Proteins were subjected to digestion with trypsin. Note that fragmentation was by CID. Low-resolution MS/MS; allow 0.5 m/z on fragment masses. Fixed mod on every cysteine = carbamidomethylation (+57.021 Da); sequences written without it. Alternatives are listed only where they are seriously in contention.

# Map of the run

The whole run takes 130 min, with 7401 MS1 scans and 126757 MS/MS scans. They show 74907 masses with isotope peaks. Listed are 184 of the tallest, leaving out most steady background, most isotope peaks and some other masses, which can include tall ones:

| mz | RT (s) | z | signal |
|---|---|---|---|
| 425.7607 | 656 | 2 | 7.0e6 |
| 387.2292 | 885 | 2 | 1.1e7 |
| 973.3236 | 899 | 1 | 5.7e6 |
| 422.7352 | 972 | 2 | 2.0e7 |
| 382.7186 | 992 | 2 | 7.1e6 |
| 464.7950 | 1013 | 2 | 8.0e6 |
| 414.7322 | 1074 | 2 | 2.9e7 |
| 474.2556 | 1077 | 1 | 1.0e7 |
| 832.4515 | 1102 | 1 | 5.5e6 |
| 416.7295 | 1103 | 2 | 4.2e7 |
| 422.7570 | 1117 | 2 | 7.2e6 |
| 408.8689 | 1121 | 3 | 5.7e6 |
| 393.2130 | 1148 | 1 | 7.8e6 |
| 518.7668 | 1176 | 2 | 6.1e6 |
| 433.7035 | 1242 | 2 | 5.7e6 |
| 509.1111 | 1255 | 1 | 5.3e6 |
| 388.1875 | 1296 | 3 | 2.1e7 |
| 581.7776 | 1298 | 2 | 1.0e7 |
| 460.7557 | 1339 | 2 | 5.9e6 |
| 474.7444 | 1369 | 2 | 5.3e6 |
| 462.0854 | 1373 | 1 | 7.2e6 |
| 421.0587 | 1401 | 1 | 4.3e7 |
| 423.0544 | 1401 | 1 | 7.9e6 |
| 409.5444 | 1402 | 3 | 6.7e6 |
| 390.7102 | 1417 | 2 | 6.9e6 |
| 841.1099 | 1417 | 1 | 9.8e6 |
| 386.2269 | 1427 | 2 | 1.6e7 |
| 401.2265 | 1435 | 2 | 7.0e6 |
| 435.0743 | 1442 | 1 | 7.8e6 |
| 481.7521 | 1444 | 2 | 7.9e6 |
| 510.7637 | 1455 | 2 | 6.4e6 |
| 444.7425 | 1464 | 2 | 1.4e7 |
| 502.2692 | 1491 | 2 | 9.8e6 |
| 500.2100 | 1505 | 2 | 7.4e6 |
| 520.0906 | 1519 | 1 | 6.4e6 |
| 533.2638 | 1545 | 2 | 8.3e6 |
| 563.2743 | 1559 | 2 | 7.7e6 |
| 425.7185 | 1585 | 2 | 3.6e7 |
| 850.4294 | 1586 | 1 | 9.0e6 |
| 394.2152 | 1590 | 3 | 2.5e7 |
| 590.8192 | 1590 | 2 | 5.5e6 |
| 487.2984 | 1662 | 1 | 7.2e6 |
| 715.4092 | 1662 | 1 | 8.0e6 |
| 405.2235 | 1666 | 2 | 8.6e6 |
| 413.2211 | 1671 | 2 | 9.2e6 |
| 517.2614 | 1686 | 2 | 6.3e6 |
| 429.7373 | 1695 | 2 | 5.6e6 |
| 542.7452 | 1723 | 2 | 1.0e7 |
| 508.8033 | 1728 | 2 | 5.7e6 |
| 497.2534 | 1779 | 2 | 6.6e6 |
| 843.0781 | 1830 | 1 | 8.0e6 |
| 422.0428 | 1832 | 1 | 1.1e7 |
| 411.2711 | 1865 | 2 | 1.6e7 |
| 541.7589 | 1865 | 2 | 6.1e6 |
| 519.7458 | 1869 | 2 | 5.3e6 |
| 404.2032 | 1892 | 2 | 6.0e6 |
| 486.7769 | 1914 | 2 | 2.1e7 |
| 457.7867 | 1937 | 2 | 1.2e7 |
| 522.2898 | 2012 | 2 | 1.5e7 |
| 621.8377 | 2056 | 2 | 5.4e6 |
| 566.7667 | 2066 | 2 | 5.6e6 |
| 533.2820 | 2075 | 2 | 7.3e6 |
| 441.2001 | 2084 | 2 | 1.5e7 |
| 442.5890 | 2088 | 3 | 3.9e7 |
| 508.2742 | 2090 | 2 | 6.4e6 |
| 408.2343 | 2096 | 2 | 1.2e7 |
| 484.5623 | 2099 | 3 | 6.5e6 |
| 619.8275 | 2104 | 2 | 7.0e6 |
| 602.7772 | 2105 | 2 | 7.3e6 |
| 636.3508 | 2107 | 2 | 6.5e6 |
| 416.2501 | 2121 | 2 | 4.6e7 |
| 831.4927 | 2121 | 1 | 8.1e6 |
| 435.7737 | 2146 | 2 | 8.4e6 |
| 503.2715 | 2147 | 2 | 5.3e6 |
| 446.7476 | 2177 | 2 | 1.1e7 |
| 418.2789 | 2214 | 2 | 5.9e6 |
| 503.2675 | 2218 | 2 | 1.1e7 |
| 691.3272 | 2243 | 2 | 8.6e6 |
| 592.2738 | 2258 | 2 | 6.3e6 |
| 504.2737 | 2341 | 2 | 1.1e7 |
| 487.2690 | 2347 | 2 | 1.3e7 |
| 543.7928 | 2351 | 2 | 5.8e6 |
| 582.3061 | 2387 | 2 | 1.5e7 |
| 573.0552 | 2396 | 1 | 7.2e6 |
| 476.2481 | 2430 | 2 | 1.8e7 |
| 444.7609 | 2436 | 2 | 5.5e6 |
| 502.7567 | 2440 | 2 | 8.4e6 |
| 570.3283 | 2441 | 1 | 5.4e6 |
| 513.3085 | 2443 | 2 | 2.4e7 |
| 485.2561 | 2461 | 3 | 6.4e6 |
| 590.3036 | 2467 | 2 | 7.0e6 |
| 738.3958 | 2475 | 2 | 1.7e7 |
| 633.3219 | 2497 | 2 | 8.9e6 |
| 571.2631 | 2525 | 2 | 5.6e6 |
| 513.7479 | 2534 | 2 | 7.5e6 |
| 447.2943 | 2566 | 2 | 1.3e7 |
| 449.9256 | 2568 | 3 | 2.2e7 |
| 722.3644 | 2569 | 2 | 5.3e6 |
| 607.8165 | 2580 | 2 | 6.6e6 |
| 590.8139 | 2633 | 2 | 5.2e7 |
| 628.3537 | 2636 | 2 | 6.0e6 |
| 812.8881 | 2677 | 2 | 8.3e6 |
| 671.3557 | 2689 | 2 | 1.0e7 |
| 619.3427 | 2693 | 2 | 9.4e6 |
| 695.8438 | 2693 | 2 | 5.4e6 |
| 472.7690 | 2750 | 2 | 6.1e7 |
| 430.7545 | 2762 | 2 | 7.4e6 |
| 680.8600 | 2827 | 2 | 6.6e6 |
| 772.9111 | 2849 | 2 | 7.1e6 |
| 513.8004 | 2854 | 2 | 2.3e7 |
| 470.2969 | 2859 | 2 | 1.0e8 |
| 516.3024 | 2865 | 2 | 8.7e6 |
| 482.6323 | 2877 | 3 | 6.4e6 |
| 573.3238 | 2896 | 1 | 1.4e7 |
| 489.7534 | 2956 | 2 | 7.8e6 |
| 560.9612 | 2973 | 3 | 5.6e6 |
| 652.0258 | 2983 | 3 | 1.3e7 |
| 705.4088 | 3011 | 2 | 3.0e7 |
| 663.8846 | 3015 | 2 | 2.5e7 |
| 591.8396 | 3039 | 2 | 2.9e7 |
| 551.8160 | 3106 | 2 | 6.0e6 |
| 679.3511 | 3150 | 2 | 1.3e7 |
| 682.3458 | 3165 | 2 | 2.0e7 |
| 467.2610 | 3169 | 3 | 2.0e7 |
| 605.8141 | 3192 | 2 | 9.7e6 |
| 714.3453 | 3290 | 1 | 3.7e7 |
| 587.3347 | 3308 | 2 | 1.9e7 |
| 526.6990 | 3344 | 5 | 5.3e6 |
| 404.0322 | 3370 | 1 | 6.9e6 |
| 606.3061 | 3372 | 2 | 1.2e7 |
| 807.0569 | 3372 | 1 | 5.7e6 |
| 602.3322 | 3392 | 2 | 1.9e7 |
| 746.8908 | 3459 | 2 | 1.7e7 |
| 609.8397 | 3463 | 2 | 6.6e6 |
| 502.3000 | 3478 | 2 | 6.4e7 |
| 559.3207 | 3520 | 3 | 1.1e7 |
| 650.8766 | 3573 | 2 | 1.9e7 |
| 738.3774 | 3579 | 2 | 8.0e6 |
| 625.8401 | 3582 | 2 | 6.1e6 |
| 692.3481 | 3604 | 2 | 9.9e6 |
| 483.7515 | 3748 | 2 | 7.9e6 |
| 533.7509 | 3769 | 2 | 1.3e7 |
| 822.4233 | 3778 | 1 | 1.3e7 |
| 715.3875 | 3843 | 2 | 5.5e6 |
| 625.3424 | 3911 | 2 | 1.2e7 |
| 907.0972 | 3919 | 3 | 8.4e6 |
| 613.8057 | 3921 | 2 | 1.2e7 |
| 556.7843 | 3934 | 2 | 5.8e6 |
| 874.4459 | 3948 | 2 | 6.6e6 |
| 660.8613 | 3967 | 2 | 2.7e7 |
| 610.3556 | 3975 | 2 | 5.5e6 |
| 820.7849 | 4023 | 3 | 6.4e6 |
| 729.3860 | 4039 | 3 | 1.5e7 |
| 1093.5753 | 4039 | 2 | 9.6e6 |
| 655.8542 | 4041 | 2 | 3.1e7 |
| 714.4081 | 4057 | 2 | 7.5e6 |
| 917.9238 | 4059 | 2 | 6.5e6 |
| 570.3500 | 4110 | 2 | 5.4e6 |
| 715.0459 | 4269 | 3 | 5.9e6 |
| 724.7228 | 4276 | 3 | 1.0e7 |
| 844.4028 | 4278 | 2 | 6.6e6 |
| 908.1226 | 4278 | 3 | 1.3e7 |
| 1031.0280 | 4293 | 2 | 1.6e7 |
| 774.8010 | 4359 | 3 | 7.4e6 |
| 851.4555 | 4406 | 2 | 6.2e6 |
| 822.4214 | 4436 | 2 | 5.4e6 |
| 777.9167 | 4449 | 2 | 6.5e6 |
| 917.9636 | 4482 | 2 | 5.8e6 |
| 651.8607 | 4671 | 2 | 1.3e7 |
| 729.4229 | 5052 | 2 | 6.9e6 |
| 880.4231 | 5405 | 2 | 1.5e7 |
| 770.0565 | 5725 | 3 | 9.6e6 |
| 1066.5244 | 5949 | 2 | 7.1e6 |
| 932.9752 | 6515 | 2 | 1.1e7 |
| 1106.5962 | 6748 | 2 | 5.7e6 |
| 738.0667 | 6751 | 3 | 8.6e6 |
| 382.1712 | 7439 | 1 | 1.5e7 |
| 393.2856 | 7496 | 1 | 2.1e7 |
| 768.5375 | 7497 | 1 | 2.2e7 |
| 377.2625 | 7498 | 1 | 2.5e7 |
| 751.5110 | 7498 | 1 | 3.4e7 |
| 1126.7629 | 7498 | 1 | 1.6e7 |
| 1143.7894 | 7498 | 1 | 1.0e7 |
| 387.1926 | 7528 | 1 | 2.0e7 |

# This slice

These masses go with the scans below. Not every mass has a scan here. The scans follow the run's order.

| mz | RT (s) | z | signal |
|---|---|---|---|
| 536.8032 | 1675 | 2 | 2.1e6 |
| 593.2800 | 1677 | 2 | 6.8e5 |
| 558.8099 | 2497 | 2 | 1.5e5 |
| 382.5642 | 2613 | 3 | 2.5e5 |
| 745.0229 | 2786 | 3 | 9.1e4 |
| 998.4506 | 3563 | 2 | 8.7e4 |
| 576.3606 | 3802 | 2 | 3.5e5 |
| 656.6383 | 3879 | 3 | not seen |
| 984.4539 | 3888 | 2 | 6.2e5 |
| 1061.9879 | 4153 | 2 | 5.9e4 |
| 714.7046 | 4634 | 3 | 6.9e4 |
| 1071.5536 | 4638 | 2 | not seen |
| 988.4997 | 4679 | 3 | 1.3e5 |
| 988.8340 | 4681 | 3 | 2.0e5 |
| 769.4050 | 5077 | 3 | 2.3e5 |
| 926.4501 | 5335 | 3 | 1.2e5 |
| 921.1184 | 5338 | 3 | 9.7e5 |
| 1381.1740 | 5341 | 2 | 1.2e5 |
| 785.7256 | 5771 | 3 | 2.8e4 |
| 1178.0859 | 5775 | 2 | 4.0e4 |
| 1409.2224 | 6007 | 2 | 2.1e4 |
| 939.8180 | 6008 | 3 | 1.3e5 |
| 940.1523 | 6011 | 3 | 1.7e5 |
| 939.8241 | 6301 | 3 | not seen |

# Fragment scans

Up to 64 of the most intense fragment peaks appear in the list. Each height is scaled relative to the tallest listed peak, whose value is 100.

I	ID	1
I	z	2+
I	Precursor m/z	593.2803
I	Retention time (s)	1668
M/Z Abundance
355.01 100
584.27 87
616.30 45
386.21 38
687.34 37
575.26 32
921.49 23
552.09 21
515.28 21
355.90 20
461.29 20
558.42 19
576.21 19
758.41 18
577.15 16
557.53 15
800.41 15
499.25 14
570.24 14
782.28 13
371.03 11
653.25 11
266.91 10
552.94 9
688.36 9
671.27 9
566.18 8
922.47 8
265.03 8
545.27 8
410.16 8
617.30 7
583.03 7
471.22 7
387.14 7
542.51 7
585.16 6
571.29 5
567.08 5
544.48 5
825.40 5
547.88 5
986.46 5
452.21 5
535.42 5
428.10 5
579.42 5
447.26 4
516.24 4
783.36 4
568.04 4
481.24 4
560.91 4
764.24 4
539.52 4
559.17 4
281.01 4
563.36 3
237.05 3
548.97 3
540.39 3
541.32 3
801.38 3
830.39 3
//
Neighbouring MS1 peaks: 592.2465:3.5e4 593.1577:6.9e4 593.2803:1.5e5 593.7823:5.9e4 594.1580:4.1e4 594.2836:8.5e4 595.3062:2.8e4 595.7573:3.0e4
Proposed sequence: YTYAATEPGGR
Conf.: 0.99
Peak labels: [(386.21, "y4"), (515.28, "y5 +E"), (616.30, "y6 +T"), (687.34, "y7 +A"), (758.41, "y8 +A"), (921.49, "y9 +Y"), (461.29, "y9^2+"), (499.25, "b4"), (570.24, "b5 +A"), (671.27, "b6 +T"), (800.41, "b7 +E"), (410.16, "b3-H2O"), (481.24, "b4-H2O"), (653.25, "b6-H2O"), (782.28, "b7-H2O"), (237.05, "a2"), (471.22, "a4"), (584.27, "precursor-H2O^2+"), (387.14, "y4 isotope"), (516.24, "y5 isotope"), (571.29, "b5 isotope"), (617.30, "y6 isotope"), (688.36, "y7 isotope"), (783.36, "b7-H2O isotope"), (801.38, "b7 isotope"), (922.47, "y9 isotope")]

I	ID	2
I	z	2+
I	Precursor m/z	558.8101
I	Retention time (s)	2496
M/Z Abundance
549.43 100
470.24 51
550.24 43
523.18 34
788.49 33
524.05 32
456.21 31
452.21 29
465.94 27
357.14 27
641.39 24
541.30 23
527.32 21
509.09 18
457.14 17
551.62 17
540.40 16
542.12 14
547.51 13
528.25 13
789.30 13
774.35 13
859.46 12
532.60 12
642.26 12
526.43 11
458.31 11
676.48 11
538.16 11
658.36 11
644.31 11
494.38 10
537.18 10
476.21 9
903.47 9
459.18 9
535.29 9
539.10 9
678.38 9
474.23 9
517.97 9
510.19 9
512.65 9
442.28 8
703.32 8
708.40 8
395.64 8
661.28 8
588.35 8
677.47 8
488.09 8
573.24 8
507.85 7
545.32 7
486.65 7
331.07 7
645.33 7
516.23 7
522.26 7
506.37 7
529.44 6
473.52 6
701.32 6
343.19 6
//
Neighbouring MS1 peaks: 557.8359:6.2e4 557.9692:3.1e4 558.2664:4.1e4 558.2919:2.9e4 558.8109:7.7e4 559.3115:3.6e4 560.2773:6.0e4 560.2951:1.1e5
Proposed sequence: VSAAFNAPLAR
Conf.: 0.99
Peak labels: [(456.21, "y4"), (527.32, "y5 +A"), (641.39, "y6 +N"), (788.49, "y7 +F"), (859.46, "y8 +A"), (465.94, "y9^2+ +A"), (476.21, "b5"), (661.28, "b7 +NA"), (573.24, "b6-NH3"), (644.31, "b7-NH3"), (549.43, "precursor-H2O^2+"), (642.26, "y6 isotope"), (789.30, "y7 isotope")]

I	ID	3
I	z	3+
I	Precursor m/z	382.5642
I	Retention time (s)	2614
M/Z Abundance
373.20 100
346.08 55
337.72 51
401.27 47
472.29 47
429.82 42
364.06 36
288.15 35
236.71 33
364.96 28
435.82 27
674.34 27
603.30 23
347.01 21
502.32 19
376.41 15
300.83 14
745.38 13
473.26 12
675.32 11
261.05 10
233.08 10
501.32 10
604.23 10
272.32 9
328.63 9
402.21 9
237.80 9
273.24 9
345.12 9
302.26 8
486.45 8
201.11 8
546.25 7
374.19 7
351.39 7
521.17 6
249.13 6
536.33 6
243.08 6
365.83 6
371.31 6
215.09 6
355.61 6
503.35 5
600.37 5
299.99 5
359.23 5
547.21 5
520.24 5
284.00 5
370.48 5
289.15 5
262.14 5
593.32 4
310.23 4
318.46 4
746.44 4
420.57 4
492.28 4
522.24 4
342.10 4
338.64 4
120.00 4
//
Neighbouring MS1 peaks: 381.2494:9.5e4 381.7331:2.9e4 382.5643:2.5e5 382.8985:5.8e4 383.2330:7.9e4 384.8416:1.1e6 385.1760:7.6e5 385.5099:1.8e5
Proposed sequence: RIFEGAALLR
Conf.: 0.99
Peak labels: [(288.15, "y2 +LR"), (401.27, "y3 +L"), (472.29, "y4 +A"), (236.71, "y4^2+"), (272.32, "y5^2+ +A"), (600.37, "y6 +G"), (300.83, "y6^2+"), (546.25, "b4"), (603.30, "b5 +G"), (302.26, "b5^2+"), (674.34, "b6 +A"), (337.72, "b6^2+"), (745.38, "b7 +A"), (373.20, "b7^2+"), (429.82, "b8^2+ +L"), (328.63, "b6-H2O^2+"), (120.00, "Imm-F"), (402.21, "y3 isotope"), (473.26, "y4 isotope"), (604.23, "b5 isotope"), (675.32, "b6 isotope"), (746.44, "b7 isotope")]

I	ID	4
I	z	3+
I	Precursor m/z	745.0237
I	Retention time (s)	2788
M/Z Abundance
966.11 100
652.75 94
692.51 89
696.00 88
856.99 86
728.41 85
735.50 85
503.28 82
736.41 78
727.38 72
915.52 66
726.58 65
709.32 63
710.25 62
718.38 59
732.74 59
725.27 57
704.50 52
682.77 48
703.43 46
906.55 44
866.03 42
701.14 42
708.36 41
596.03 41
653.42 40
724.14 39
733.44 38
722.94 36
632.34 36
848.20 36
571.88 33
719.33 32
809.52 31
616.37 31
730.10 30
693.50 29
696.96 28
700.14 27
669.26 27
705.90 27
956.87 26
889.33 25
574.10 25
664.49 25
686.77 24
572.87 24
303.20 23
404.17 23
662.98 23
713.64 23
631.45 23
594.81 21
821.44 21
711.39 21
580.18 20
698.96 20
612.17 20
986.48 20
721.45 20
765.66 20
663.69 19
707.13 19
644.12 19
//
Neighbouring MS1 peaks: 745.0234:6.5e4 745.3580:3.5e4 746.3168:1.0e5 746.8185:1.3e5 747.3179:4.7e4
Proposed sequence: FSHVCTAPVESEDASIVTGAR
Conf.: 0.90
Peak labels: [(303.20, "y3 +GAR"), (404.17, "y4 +T"), (503.28, "y5 +V"), (616.37, "y6 +I"), (703.43, "y7 +S"), (889.33, "y9 +DA"), (631.45, "b5"), (809.52, "b15^2+"), (866.03, "b16^2+ +I"), (915.52, "b17^2+ +V"), (966.11, "b18^2+ +T"), (721.45, "b13-H2O^2+")]

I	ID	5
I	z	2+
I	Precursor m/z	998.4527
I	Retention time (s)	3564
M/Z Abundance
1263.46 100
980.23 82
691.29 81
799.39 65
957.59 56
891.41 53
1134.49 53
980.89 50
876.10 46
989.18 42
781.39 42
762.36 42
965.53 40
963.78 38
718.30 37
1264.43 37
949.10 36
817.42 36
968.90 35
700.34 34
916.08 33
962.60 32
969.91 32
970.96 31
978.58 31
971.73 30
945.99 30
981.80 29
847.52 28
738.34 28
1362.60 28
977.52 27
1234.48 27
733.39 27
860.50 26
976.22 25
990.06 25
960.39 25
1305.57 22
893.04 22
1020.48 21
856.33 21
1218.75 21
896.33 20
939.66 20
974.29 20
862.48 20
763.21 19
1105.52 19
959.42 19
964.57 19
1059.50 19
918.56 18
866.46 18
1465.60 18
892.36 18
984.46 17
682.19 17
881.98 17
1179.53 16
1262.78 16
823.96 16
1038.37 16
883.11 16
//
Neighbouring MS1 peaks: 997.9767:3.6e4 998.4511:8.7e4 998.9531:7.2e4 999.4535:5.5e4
Proposed sequence: LYEDLVENEEACQLDR
Conf.: 0.99
Peak labels: [(691.29, "y5"), (762.36, "y6 +A"), (891.41, "y7 +E"), (1020.48, "y8 +E"), (1134.49, "y9 +N"), (1263.46, "y10 +E"), (1362.60, "y11 +V"), (738.34, "y12^2+ +L"), (860.50, "y14^2+ +ED"), (733.39, "b6"), (862.48, "b7 +E"), (1105.52, "b9 +NE"), (1234.48, "b10 +E"), (1305.57, "b11 +A"), (1465.60, "b12 +C"), (959.42, "b8-NH3"), (989.18, "precursor-H2O^2+"), (763.21, "y6 isotope"), (892.36, "y7 isotope"), (1264.43, "y10 isotope")]

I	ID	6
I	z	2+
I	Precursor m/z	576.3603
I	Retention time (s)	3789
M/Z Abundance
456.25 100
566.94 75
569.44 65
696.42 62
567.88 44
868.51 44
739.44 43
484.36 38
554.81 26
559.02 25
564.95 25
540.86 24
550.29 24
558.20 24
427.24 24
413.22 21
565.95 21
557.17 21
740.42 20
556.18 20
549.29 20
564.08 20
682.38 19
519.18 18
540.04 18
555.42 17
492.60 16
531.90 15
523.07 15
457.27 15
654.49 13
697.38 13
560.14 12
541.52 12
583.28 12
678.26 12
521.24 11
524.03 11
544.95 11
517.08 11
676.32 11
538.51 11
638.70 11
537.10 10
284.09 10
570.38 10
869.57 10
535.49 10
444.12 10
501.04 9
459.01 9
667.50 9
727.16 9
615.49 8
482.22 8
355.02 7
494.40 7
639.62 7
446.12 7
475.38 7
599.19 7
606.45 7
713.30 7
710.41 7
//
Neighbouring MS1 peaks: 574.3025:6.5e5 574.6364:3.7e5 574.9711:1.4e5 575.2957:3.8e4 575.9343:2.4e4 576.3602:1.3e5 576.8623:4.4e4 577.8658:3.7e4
Proposed sequence: ALVEGIIPAIR
Conf.: 0.99
Peak labels: [(456.25, "y4"), (569.44, "y5 +I"), (682.38, "y6 +I"), (739.44, "y7 +G"), (868.51, "y8 +E"), (484.36, "y9^2+ +V"), (540.86, "y10^2+ +L"), (284.09, "b3 +ALV"), (413.22, "b4 +E"), (583.28, "b6 +GI"), (696.42, "b7 +I"), (475.38, "y9-H2O^2+"), (566.94, "precursor-H2O^2+"), (457.27, "y4 isotope"), (570.38, "y5 isotope"), (697.38, "b7 isotope"), (740.42, "y7 isotope"), (869.57, "y8 isotope")]

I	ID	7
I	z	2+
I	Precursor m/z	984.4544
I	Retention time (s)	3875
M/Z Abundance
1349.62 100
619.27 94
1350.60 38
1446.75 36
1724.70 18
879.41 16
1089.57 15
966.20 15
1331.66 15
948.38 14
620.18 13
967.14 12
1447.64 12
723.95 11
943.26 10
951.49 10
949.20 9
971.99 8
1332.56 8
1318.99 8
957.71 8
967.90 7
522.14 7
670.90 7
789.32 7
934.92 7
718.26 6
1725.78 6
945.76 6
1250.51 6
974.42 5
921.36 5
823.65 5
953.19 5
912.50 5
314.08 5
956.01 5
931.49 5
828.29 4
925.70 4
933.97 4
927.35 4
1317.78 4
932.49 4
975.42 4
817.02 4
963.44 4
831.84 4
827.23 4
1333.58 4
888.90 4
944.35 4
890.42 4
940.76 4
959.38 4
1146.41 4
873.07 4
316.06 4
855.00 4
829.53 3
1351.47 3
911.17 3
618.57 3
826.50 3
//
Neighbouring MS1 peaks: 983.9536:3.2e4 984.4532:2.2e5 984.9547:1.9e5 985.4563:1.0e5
Proposed sequence: DYGGEPFIDGQAVPYDPK
Conf.: 0.99
Peak labels: [(718.26, "y6"), (789.32, "y7 +A"), (974.42, "y9 +GQ"), (1089.57, "y10 +D"), (1349.62, "y12 +FI"), (1446.75, "y13 +P"), (723.95, "y13^2+"), (817.02, "y15^2+ +GE"), (522.14, "b5"), (879.41, "b8 +PFI"), (1250.51, "b12"), (1724.70, "b16"), (619.27, "y5 or b6"), (1331.66, "y12-H2O or b13-H2O"), (1350.60, "y12 isotope"), (1447.64, "y13 isotope"), (1725.78, "b16 isotope")]

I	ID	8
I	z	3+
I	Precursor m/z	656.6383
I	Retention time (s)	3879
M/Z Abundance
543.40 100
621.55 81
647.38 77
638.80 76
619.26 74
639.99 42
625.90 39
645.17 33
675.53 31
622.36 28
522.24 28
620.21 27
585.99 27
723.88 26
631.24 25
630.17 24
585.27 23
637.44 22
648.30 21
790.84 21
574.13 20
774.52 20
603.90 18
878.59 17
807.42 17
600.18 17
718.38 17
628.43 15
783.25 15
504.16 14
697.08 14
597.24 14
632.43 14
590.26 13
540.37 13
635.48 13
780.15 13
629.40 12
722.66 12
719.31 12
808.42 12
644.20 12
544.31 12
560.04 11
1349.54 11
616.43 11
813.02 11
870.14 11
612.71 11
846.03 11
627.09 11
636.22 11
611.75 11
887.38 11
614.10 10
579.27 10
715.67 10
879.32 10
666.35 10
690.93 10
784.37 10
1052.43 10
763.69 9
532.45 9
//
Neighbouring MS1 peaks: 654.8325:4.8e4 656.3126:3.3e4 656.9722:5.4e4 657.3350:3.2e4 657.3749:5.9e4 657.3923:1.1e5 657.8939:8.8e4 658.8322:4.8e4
Proposed sequence: DYGGEPFIDGQAVPYDPK
Conf.: 0.90
Peak labels: [(718.38, "y6"), (879.32, "b8"), (590.26, "b11^2+ +DGQ"), (625.90, "b12^2+ +A"), (504.16, "b5-H2O or y4-H2O"), (522.24, "y4 or b5"), (619.26, "y5 or b6"), (666.35, "b13-H2O^2+ or y12-H2O^2+"), (675.53, "y12^2+ or b13^2+"), (723.88, "y13^2+ or b14^2+"), (1349.54, "b13 or y12")]

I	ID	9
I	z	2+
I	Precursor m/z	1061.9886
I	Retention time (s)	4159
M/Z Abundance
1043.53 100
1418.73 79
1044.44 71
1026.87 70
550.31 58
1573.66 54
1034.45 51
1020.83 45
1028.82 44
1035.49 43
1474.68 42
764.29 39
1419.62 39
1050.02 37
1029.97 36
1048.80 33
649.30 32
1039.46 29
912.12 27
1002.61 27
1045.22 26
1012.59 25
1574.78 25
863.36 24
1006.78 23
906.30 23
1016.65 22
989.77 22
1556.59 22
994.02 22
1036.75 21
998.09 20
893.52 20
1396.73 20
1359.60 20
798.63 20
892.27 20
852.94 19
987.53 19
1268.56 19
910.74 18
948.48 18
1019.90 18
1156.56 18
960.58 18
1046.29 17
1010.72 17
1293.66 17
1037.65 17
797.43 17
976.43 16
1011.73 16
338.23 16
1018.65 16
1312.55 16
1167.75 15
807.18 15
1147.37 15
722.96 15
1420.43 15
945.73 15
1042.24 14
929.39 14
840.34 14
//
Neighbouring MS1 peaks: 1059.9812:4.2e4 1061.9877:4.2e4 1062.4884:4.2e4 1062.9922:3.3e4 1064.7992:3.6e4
Proposed sequence: ANSGFSYEYQLVDVPDYR
Conf.: 0.99
Peak labels: [(338.23, "y2 +YR"), (550.31, "y4 +PD"), (649.30, "y5 +V"), (764.29, "y6 +D"), (863.36, "y7 +V"), (976.43, "y8 +L"), (1396.73, "y11 +EYQ"), (1026.87, "y17^2+"), (1147.37, "b10"), (1359.60, "b12 +LV"), (1474.68, "b13 +D"), (1573.66, "b14 +V"), (960.58, "y16-H2O^2+"), (1556.59, "b14-NH3"), (1574.78, "b14 isotope")]

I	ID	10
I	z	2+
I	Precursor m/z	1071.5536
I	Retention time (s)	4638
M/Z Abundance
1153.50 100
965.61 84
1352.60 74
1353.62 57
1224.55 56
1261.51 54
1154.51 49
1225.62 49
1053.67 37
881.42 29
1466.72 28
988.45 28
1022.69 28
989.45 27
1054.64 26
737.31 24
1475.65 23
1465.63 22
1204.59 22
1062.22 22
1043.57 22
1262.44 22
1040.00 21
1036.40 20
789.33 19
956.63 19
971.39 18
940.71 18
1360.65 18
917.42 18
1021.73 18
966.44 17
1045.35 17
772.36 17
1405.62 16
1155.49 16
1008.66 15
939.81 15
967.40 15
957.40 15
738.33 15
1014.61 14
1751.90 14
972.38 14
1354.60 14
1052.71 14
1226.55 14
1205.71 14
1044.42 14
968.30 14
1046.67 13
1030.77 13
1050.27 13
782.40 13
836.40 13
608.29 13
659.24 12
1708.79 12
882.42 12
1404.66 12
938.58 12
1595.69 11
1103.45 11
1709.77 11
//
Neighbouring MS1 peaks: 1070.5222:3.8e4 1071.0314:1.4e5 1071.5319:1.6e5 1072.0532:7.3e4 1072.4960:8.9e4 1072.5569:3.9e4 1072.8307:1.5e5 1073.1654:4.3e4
Proposed sequence: VLPIMLDVGTNNEELLEDK
Conf.: 0.99
Peak labels: [(1103.45, "y9"), (1204.59, "y10 +T"), (1261.51, "y11 +G"), (1360.65, "y12 +V"), (1475.65, "y13 +D"), (965.61, "y17^2+"), (782.40, "b7"), (881.42, "b8 +V"), (938.58, "b9 +G"), (1153.50, "b11 +TN"), (1751.90, "b16"), (971.39, "y8-H2O"), (882.42, "b8 isotope"), (972.38, "y8-H2O isotope"), (1154.51, "b11 isotope"), (1205.71, "y10 isotope"), (1262.44, "y11 isotope")]

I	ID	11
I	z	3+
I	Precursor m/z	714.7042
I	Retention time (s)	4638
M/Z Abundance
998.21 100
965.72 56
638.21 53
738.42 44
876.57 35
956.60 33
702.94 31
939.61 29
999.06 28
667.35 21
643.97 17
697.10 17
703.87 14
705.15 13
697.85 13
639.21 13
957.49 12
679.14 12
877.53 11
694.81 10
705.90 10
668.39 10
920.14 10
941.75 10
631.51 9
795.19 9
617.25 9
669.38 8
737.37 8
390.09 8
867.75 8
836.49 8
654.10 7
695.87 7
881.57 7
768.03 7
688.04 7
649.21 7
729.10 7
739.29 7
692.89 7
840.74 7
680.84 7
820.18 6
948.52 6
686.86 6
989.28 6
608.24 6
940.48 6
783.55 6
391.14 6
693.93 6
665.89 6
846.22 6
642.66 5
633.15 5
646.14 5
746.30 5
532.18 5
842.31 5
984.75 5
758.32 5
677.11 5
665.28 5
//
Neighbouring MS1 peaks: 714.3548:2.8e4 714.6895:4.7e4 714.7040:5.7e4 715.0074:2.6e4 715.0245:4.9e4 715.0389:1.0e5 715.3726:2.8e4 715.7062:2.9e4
Proposed sequence: VLPIMLDVGTNNEELLEDK
Conf.: 0.99
Peak labels: [(617.25, "y5"), (746.30, "y6 +E"), (631.51, "y11^2+"), (680.84, "y12^2+ +V"), (738.42, "y13^2+ +D"), (795.19, "y14^2+ +L"), (965.72, "y17^2+ +PIM"), (667.35, "b6"), (881.57, "b8 +DV"), (876.57, "b16^2+"), (998.21, "b18^2+ +ED"), (956.60, "y17-H2O^2+"), (668.39, "b6 isotope")]

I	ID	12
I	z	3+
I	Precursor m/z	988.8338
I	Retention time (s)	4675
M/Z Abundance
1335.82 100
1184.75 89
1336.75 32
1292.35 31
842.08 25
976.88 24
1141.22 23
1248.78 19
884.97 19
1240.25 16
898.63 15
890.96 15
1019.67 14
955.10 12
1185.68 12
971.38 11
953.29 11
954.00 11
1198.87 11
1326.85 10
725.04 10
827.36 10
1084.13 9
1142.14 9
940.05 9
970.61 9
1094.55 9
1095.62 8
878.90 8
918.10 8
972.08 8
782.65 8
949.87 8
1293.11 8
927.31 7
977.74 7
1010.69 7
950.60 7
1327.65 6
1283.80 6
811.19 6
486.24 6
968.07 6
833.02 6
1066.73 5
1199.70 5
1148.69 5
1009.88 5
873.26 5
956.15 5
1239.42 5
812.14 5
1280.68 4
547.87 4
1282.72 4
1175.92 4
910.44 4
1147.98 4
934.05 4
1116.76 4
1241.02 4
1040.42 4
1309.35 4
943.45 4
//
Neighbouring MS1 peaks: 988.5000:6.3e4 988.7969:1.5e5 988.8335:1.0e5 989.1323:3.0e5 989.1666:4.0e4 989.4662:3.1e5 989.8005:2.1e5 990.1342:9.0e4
Proposed sequence: ESSTYTYLLADVGDPEKPAVLIDPVDR via the M+1 peak
Conf.: 0.90
Peak labels: [(486.24, "y4"), (827.36, "y7 +LID"), (1094.55, "y10 +PAV"), (547.87, "y10^2+"), (725.04, "y13^2+ +PEK"), (782.65, "y14^2+ +D"), (811.19, "y15^2+ +G"), (918.10, "y17^2+ +DV"), (1066.73, "y20^2+ +LLA"), (1198.87, "y22^2+ +TY"), (1019.67, "b19^2+"), (1040.42, "b9-H2O")]

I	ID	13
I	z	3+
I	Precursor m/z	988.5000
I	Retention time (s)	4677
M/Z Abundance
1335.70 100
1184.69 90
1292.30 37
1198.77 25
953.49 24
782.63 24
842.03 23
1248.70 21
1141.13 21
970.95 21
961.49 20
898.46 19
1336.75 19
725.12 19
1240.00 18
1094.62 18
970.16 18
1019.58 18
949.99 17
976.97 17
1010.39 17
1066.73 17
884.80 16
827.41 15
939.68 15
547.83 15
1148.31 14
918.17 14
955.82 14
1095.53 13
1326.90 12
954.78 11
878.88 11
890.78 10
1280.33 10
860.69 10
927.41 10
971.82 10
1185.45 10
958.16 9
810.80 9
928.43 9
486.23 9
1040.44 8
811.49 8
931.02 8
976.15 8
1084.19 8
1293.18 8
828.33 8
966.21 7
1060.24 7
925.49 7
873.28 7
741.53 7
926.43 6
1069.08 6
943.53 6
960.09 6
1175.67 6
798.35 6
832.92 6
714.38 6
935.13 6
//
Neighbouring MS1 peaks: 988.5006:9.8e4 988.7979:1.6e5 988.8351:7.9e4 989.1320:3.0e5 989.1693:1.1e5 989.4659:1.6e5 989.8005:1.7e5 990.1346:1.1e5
Proposed sequence: ESSTYTYLLADVGDPEKPAVLIDPVDR
Conf.: 0.99
Peak labels: [(486.23, "y4"), (714.38, "y6 +ID"), (827.41, "y7 +L"), (1094.62, "y10 +PAV"), (547.83, "y10^2+"), (725.12, "y13^2+ +PEK"), (782.63, "y14^2+ +D"), (810.80, "y15^2+ +G"), (860.69, "y16^2+ +V"), (918.17, "y17^2+ +D"), (953.49, "y18^2+ +A"), (1066.73, "y20^2+ +LL"), (1148.31, "y21^2+ +Y"), (1198.77, "y22^2+ +T"), (1280.33, "y23^2+ +Y"), (1019.58, "b19^2+"), (1069.08, "b20^2+ +V"), (1240.00, "b23^2+ +LID"), (927.41, "b8-H2O"), (1040.44, "b9-H2O"), (1060.24, "b20-H2O^2+"), (1010.39, "y19^2+ or b19-H2O^2+"), (828.33, "y7 isotope"), (1095.53, "y10 isotope")]

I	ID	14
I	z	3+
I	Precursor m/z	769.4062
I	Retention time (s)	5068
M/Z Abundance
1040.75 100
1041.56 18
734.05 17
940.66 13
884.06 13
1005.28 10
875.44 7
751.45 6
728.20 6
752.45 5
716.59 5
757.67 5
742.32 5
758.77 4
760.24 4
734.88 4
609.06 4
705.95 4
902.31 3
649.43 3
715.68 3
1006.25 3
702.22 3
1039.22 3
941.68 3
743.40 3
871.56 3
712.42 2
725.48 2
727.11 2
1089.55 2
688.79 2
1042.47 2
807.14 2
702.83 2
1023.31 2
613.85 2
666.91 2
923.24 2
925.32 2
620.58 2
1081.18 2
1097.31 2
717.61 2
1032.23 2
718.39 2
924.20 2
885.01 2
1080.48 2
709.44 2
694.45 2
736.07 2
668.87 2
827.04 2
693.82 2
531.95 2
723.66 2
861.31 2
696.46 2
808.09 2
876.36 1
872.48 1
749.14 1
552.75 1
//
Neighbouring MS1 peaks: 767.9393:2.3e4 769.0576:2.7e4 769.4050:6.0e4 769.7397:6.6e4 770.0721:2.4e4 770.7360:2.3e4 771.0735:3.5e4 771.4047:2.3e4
Proposed sequence: LIAELNEILAHDVVDEAGAWK
Conf.: 0.99
Peak labels: [(875.44, "y8"), (1089.55, "y10 +DV"), (649.43, "y12^2+ +AH"), (705.95, "y13^2+ +L"), (884.06, "y16^2+ +NEI"), (940.66, "y17^2+ +L"), (1005.28, "y18^2+ +E"), (1040.75, "y19^2+ +A"), (716.59, "b13^2+"), (876.36, "y8 isotope")]

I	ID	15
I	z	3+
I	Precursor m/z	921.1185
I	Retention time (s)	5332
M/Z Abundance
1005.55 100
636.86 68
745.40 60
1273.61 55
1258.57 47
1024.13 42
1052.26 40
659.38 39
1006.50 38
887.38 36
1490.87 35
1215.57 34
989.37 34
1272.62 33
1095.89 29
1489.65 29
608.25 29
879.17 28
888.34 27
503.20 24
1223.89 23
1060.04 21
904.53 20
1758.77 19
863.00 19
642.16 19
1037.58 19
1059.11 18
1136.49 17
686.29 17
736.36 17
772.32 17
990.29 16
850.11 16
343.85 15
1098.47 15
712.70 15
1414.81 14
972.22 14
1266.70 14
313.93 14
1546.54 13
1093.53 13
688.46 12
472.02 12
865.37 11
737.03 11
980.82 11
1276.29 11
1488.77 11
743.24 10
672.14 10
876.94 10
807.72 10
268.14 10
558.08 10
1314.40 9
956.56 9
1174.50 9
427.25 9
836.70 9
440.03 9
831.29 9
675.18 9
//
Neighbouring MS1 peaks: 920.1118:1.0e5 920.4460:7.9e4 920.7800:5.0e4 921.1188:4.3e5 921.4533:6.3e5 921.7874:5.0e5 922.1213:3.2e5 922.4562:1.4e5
Proposed sequence: MALDDLCGLTGENVGPLPGYLEEAVK
Conf.: 0.90
Peak labels: [(688.46, "y6"), (1005.55, "y9 +PGY"), (503.20, "y9^2+"), (1215.57, "y11 +PL"), (608.25, "y11^2+"), (1272.62, "y12 +G"), (636.86, "y12^2+"), (686.29, "y13^2+ +V"), (743.24, "y14^2+ +N"), (807.72, "y15^2+ +E"), (836.70, "y16^2+ +G"), (887.38, "y17^2+ +T"), (972.22, "y19^2+ +GL"), (1052.26, "y20^2+ +C"), (1223.89, "y23^2+ +DDL"), (659.38, "b6"), (989.37, "b9 +CGL"), (1489.65, "b14"), (745.40, "b14^2+"), (1546.54, "b15 +G"), (879.17, "b17^2+ +PL"), (1037.58, "b20^2+ +PGY"), (1258.57, "b24^2+"), (736.36, "b14-H2O^2+"), (990.29, "b9 isotope"), (1006.50, "y9 isotope")]

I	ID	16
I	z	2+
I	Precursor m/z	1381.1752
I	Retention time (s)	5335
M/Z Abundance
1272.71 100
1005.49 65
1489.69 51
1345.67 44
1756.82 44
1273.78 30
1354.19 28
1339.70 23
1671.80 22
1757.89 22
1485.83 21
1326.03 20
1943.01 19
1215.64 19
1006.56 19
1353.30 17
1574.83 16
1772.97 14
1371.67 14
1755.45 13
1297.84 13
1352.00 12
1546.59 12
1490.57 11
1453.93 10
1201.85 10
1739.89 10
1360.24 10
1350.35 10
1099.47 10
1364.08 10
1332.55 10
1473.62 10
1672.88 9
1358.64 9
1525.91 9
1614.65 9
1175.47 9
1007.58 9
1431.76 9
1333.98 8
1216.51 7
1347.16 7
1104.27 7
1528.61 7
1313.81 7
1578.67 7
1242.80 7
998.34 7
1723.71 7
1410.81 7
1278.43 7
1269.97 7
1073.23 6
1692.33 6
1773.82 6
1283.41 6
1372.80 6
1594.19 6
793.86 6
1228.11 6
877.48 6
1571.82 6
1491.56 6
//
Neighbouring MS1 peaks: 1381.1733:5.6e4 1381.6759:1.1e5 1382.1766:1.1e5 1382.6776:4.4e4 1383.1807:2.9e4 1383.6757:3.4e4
Same neutral mass as scan 15, in a different charge state and at about the same time. Shared peaks include scan 15's b14, b15, y9, y11 and y12.
Proposed sequence: MALDDLCGLTGENVGPLPGYLEEAVK
Conf.: 0.90
Peak labels: [(1005.49, "y9"), (1215.64, "y11 +PL"), (1272.71, "y12 +G"), (1371.67, "y13 +V"), (1485.83, "y14 +N"), (1671.80, "y16 +GE"), (1772.97, "y17 +T"), (1943.01, "y19 +GL"), (1489.69, "b14"), (1546.59, "b15 +G"), (1756.82, "b17 +PL"), (1528.61, "b15-H2O"), (1739.89, "b17-NH3"), (1006.56, "y9 isotope"), (1216.51, "y11 isotope"), (1273.78, "y12 isotope"), (1372.80, "y13 isotope"), (1490.57, "b14 isotope"), (1672.88, "y16 isotope"), (1757.89, "b17 isotope"), (1773.82, "y17 isotope")]

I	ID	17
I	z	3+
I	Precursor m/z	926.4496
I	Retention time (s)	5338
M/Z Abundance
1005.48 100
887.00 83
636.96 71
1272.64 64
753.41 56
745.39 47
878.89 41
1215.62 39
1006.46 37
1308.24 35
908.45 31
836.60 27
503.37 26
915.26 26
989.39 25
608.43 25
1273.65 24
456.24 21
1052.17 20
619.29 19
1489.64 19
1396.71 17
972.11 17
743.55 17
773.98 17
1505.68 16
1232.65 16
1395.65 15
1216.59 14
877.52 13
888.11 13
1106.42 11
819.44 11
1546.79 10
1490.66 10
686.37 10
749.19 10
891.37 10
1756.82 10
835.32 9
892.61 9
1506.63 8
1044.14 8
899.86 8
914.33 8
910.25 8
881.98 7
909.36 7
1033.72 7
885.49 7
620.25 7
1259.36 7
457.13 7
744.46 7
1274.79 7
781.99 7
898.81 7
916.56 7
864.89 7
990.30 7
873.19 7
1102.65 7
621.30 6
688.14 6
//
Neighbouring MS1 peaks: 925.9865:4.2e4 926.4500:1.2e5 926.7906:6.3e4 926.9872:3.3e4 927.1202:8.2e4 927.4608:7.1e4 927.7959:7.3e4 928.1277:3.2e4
Compared with scan 16, the neutral mass is about 15.99 Da heavier. Recurring here: that scan's y9, y11 and y12. Shifted by that mass: scan 16's b14 to 1505.68.
Proposed sequence: M[Oxidation]ALDDLCGLTGENVGPLPGYLEEAVK
Conf.: 0.90
Peak labels: [(908.45, "y8"), (1005.48, "y9 +P"), (1215.62, "y11 +PL"), (608.43, "y11^2+"), (1272.64, "y12 +G"), (636.96, "y12^2+"), (686.37, "y13^2+ +V"), (743.55, "y14^2+ +N"), (836.60, "y16^2+ +GE"), (972.11, "y19^2+ +GLT"), (1052.17, "y20^2+ +C"), (835.32, "b7"), (1106.42, "b10 +GLT"), (1505.68, "b14"), (753.41, "b14^2+"), (781.99, "b15^2+ +G"), (891.37, "y8-NH3"), (503.37, "y9^2+ or b9^2+"), (887.00, "b17^2+ or y17^2+"), (909.36, "y8 isotope"), (1006.46, "y9 isotope"), (1216.59, "y11 isotope"), (1273.65, "y12 isotope"), (1506.63, "b14 isotope")]

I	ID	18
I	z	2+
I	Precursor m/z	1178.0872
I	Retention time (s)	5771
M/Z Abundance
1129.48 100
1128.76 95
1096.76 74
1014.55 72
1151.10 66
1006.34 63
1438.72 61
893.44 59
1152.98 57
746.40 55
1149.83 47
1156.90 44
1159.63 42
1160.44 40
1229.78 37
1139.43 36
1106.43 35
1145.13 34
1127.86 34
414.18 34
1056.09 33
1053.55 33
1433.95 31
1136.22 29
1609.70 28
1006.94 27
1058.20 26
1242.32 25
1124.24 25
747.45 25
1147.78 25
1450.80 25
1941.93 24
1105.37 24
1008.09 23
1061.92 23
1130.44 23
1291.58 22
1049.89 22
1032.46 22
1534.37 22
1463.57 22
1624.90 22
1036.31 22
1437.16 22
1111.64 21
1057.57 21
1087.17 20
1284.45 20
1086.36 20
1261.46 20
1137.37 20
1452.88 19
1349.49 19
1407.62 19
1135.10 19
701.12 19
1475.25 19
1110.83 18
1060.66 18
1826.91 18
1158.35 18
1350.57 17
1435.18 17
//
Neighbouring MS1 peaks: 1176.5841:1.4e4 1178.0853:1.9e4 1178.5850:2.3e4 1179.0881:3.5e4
Proposed sequence: LQAESDSGEFWVLFGGFAPIGK
Conf.: 0.90
Peak labels: [(414.18, "y4"), (746.40, "y8"), (893.44, "y9 +F"), (1006.34, "y10 +L"), (1291.58, "y12 +WV"), (1438.72, "y13 +F"), (1624.90, "y15 +GE"), (1826.91, "y17 +DS"), (1057.57, "y20^2+ +AES"), (1349.49, "b12"), (1609.70, "b14 +LF"), (1941.93, "b18"), (1036.31, "a10"), (747.45, "y8 isotope"), (1350.57, "b12 isotope")]

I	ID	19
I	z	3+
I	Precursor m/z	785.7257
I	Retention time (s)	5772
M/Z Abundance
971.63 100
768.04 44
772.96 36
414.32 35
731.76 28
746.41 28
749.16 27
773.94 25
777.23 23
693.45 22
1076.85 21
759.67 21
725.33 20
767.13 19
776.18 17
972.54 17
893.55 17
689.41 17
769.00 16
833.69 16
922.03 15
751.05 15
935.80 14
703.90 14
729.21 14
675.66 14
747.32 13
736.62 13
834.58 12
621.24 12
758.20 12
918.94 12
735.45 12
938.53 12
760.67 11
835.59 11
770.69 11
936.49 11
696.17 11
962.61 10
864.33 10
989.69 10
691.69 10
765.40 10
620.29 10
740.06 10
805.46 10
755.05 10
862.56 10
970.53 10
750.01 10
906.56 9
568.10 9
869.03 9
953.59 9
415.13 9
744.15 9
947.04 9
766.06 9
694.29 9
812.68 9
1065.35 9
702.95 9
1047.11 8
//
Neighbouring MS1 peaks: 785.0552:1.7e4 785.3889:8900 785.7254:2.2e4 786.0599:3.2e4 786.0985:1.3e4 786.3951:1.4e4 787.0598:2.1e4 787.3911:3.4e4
Same neutral mass as scan 18, at another charge and at about the same time. Recurring here: that scan's y4, y8 and y9.
Proposed sequence: LQAESDSGEFWVLFGGFAPIGK
Conf.: 0.60
Peak labels: [(414.32, "y4"), (689.41, "y7 +GFA"), (746.41, "y8 +G"), (893.55, "y9 +F"), (805.46, "b14^2+"), (862.56, "b16^2+ +GG"), (971.63, "b18^2+ +FA"), (1076.85, "b20^2+ +PI"), (415.13, "y4 isotope"), (747.32, "y8 isotope")]

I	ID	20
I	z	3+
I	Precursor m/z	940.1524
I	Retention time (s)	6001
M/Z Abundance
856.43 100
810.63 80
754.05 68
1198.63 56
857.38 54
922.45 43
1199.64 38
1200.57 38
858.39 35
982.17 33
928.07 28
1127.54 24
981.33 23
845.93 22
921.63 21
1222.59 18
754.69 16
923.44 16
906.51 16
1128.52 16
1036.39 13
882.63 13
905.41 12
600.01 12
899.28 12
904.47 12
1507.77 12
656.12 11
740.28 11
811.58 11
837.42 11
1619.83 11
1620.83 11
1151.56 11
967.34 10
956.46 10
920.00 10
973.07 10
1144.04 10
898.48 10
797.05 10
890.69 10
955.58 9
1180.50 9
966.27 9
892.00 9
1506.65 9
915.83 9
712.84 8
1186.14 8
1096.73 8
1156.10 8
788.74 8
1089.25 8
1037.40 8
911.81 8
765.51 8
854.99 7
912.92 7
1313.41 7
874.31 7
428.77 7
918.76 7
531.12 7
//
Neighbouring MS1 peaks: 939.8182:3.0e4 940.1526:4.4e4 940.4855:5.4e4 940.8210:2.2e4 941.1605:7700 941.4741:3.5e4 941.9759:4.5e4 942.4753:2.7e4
Proposed sequence: ALFNFGDSLADAGNLIAN[Deamidated]GVPDILATAR via the M+1 peak
Conf.: 0.90
Peak labels: [(856.43, "y8"), (428.77, "y8^2+"), (955.58, "y9 +V"), (1127.54, "y11 +N[Deamidated]G"), (1198.63, "y12 +A"), (600.01, "y12^2+"), (712.84, "y14^2+ +LI"), (1036.39, "b10"), (1151.56, "b11 +D"), (1222.59, "b12 +A"), (1506.65, "b15 +GNL"), (754.05, "b15^2+"), (1619.83, "b16 +I"), (810.63, "b16^2+"), (845.93, "b17^2+ +A"), (981.33, "b20^2+ +N[Deamidated]GV"), (1144.04, "b23^2+ +PDI"), (1180.50, "y12-H2O"), (882.63, "y18-H2O^2+"), (857.38, "y8 isotope"), (1037.40, "b10 isotope"), (1128.52, "y11 isotope"), (1199.64, "y12 isotope"), (1620.83, "b16 isotope")]

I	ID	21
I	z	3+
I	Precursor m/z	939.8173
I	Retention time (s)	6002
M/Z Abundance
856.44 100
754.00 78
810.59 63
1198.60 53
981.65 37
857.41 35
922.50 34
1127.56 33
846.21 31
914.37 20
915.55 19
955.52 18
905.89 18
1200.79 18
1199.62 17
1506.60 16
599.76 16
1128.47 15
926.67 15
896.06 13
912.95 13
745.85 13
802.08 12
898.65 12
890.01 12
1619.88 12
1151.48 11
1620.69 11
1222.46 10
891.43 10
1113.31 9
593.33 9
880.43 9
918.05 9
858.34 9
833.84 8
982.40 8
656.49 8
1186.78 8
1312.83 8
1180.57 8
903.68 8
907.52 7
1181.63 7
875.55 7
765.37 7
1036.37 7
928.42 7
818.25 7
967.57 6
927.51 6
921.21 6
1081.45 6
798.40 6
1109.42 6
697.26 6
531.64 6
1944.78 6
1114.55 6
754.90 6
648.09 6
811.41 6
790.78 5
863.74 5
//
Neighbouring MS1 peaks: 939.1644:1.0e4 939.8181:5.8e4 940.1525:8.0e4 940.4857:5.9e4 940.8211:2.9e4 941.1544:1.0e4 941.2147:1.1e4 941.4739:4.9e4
Proposed sequence: ALFNFGDSLADAGNLIAN[Deamidated]GVPDILATAR
Conf.: 0.90
Peak labels: [(856.44, "y8"), (955.52, "y9 +V"), (1127.56, "y11 +N[Deamidated]G"), (1198.60, "y12 +A"), (599.76, "y12^2+"), (656.49, "y13^2+ +I"), (798.40, "y16^2+ +GNL"), (833.84, "y17^2+ +A"), (891.43, "y18^2+ +D"), (1113.31, "y23^2+"), (1186.78, "y24^2+ +F"), (593.33, "b5"), (765.37, "b7 +GD"), (1036.37, "b10 +SLA"), (1151.48, "b11 +D"), (1222.46, "b12 +A"), (697.26, "b14^2+ +GN"), (1506.60, "b15 +L"), (754.00, "b15^2+"), (1619.88, "b16 +I"), (810.59, "b16^2+"), (846.21, "b17^2+ +A"), (903.68, "b18^2+ +N[Deamidated]"), (981.65, "b20^2+ +GV"), (1200.79, "b24^2+"), (1180.57, "y12-H2O"), (918.05, "y19-H2O^2+"), (857.41, "y8 isotope"), (1128.47, "y11 isotope"), (1199.62, "y12 isotope"), (1620.69, "b16 isotope")]

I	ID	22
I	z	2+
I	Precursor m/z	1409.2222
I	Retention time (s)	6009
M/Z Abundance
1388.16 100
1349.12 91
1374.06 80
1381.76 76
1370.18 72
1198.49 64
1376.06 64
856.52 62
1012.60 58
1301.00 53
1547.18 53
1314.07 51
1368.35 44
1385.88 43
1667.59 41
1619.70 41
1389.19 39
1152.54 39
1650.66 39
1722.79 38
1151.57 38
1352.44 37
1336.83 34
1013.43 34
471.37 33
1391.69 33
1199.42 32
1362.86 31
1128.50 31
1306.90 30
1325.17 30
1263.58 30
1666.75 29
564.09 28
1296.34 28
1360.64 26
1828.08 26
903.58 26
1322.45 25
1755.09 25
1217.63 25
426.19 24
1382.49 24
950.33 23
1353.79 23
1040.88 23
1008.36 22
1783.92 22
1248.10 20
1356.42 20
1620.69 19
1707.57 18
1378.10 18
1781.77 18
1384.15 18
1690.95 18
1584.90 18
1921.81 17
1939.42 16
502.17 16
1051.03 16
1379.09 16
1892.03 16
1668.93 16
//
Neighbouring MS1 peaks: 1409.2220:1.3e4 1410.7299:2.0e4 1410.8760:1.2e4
Same neutral mass as scan 21, in a different charge state and at about the same time. Recurring here: that scan's b11, b16, y8 and y12.
Proposed sequence: ALFNFGDSLADAGNLIAN[Deamidated]GVPDILATAR
Conf.: 0.50
Could also be: PWIIAICVSSAVALAAFCFM[Oxidation]VYRR 0.10
The evidence is split between these peptides.
Peak labels (top candidate): [(856.52, "y8"), (1012.60, "y10 +GV"), (1198.49, "y12 +AN[Deamidated]"), (1374.06, "y27^2+"), (1151.57, "b11"), (1619.70, "b16"), (1690.95, "b17 +A"), (1013.43, "y10 isotope"), (1199.42, "y12 isotope"), (1620.69, "b16 isotope")]

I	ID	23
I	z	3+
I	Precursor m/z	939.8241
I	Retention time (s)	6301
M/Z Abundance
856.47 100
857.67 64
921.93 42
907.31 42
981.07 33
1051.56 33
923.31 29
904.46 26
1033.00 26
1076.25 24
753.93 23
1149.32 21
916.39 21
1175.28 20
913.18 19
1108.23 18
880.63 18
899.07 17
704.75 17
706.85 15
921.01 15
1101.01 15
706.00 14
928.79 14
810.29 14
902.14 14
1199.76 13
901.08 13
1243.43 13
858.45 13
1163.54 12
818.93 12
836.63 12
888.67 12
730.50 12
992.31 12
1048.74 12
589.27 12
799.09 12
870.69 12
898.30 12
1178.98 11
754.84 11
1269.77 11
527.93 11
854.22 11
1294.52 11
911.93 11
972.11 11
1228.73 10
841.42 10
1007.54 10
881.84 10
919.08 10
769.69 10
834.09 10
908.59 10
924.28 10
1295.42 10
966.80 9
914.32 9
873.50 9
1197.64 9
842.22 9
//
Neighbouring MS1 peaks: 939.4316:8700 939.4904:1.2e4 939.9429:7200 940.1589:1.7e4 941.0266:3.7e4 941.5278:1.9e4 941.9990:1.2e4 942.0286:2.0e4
Proposed sequence: ALFNFGDSLADAGNLIANGVPDILATAR via the M+1 peak
Conf.: 0.55
Peak labels: [(856.47, "y8"), (1197.64, "y12"), (769.69, "y15^2+ +NLI"), (1243.43, "y25^2+"), (753.93, "b15^2+"), (981.07, "b20^2+")]

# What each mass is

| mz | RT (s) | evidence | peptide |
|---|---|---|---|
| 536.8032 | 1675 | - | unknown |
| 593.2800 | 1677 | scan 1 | YTYAATEPGGR |
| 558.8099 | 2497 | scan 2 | VSAAFNAPLAR |
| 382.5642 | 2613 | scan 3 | RIFEGAALLR |
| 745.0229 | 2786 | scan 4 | FSHVCTAPVESEDASIVTGAR |
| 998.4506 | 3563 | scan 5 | LYEDLVENEEACQLDR |
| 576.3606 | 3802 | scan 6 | ALVEGIIPAIR |
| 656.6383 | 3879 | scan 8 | DYGGEPFIDGQAVPYDPK |
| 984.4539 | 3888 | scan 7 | DYGGEPFIDGQAVPYDPK |
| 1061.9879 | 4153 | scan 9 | ANSGFSYEYQLVDVPDYR |
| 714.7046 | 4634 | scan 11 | VLPIMLDVGTNNEELLEDK |
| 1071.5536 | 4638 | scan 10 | VLPIMLDVGTNNEELLEDK |
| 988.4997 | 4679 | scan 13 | ESSTYTYLLADVGDPEKPAVLIDPVDR |
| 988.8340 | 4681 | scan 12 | ESSTYTYLLADVGDPEKPAVLIDPVDR via the M+1 peak |
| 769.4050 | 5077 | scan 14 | LIAELNEILAHDVVDEAGAWK |
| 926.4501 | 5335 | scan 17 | M[Oxidation]ALDDLCGLTGENVGPLPGYLEEAVK |
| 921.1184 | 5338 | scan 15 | MALDDLCGLTGENVGPLPGYLEEAVK |
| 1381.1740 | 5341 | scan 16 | MALDDLCGLTGENVGPLPGYLEEAVK |
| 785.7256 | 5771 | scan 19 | LQAESDSGEFWVLFGGFAPIGK (uncertain) |
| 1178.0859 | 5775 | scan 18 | LQAESDSGEFWVLFGGFAPIGK |
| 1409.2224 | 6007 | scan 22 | ALFNFGDSLADAGNLIAN[Deamidated]GVPDILATAR (uncertain) |
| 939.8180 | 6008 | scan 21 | ALFNFGDSLADAGNLIAN[Deamidated]GVPDILATAR |
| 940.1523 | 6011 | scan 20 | ALFNFGDSLADAGNLIAN[Deamidated]GVPDILATAR via the M+1 peak |
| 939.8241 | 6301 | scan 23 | ALFNFGDSLADAGNLIANGVPDILATAR via the M+1 peak (uncertain) |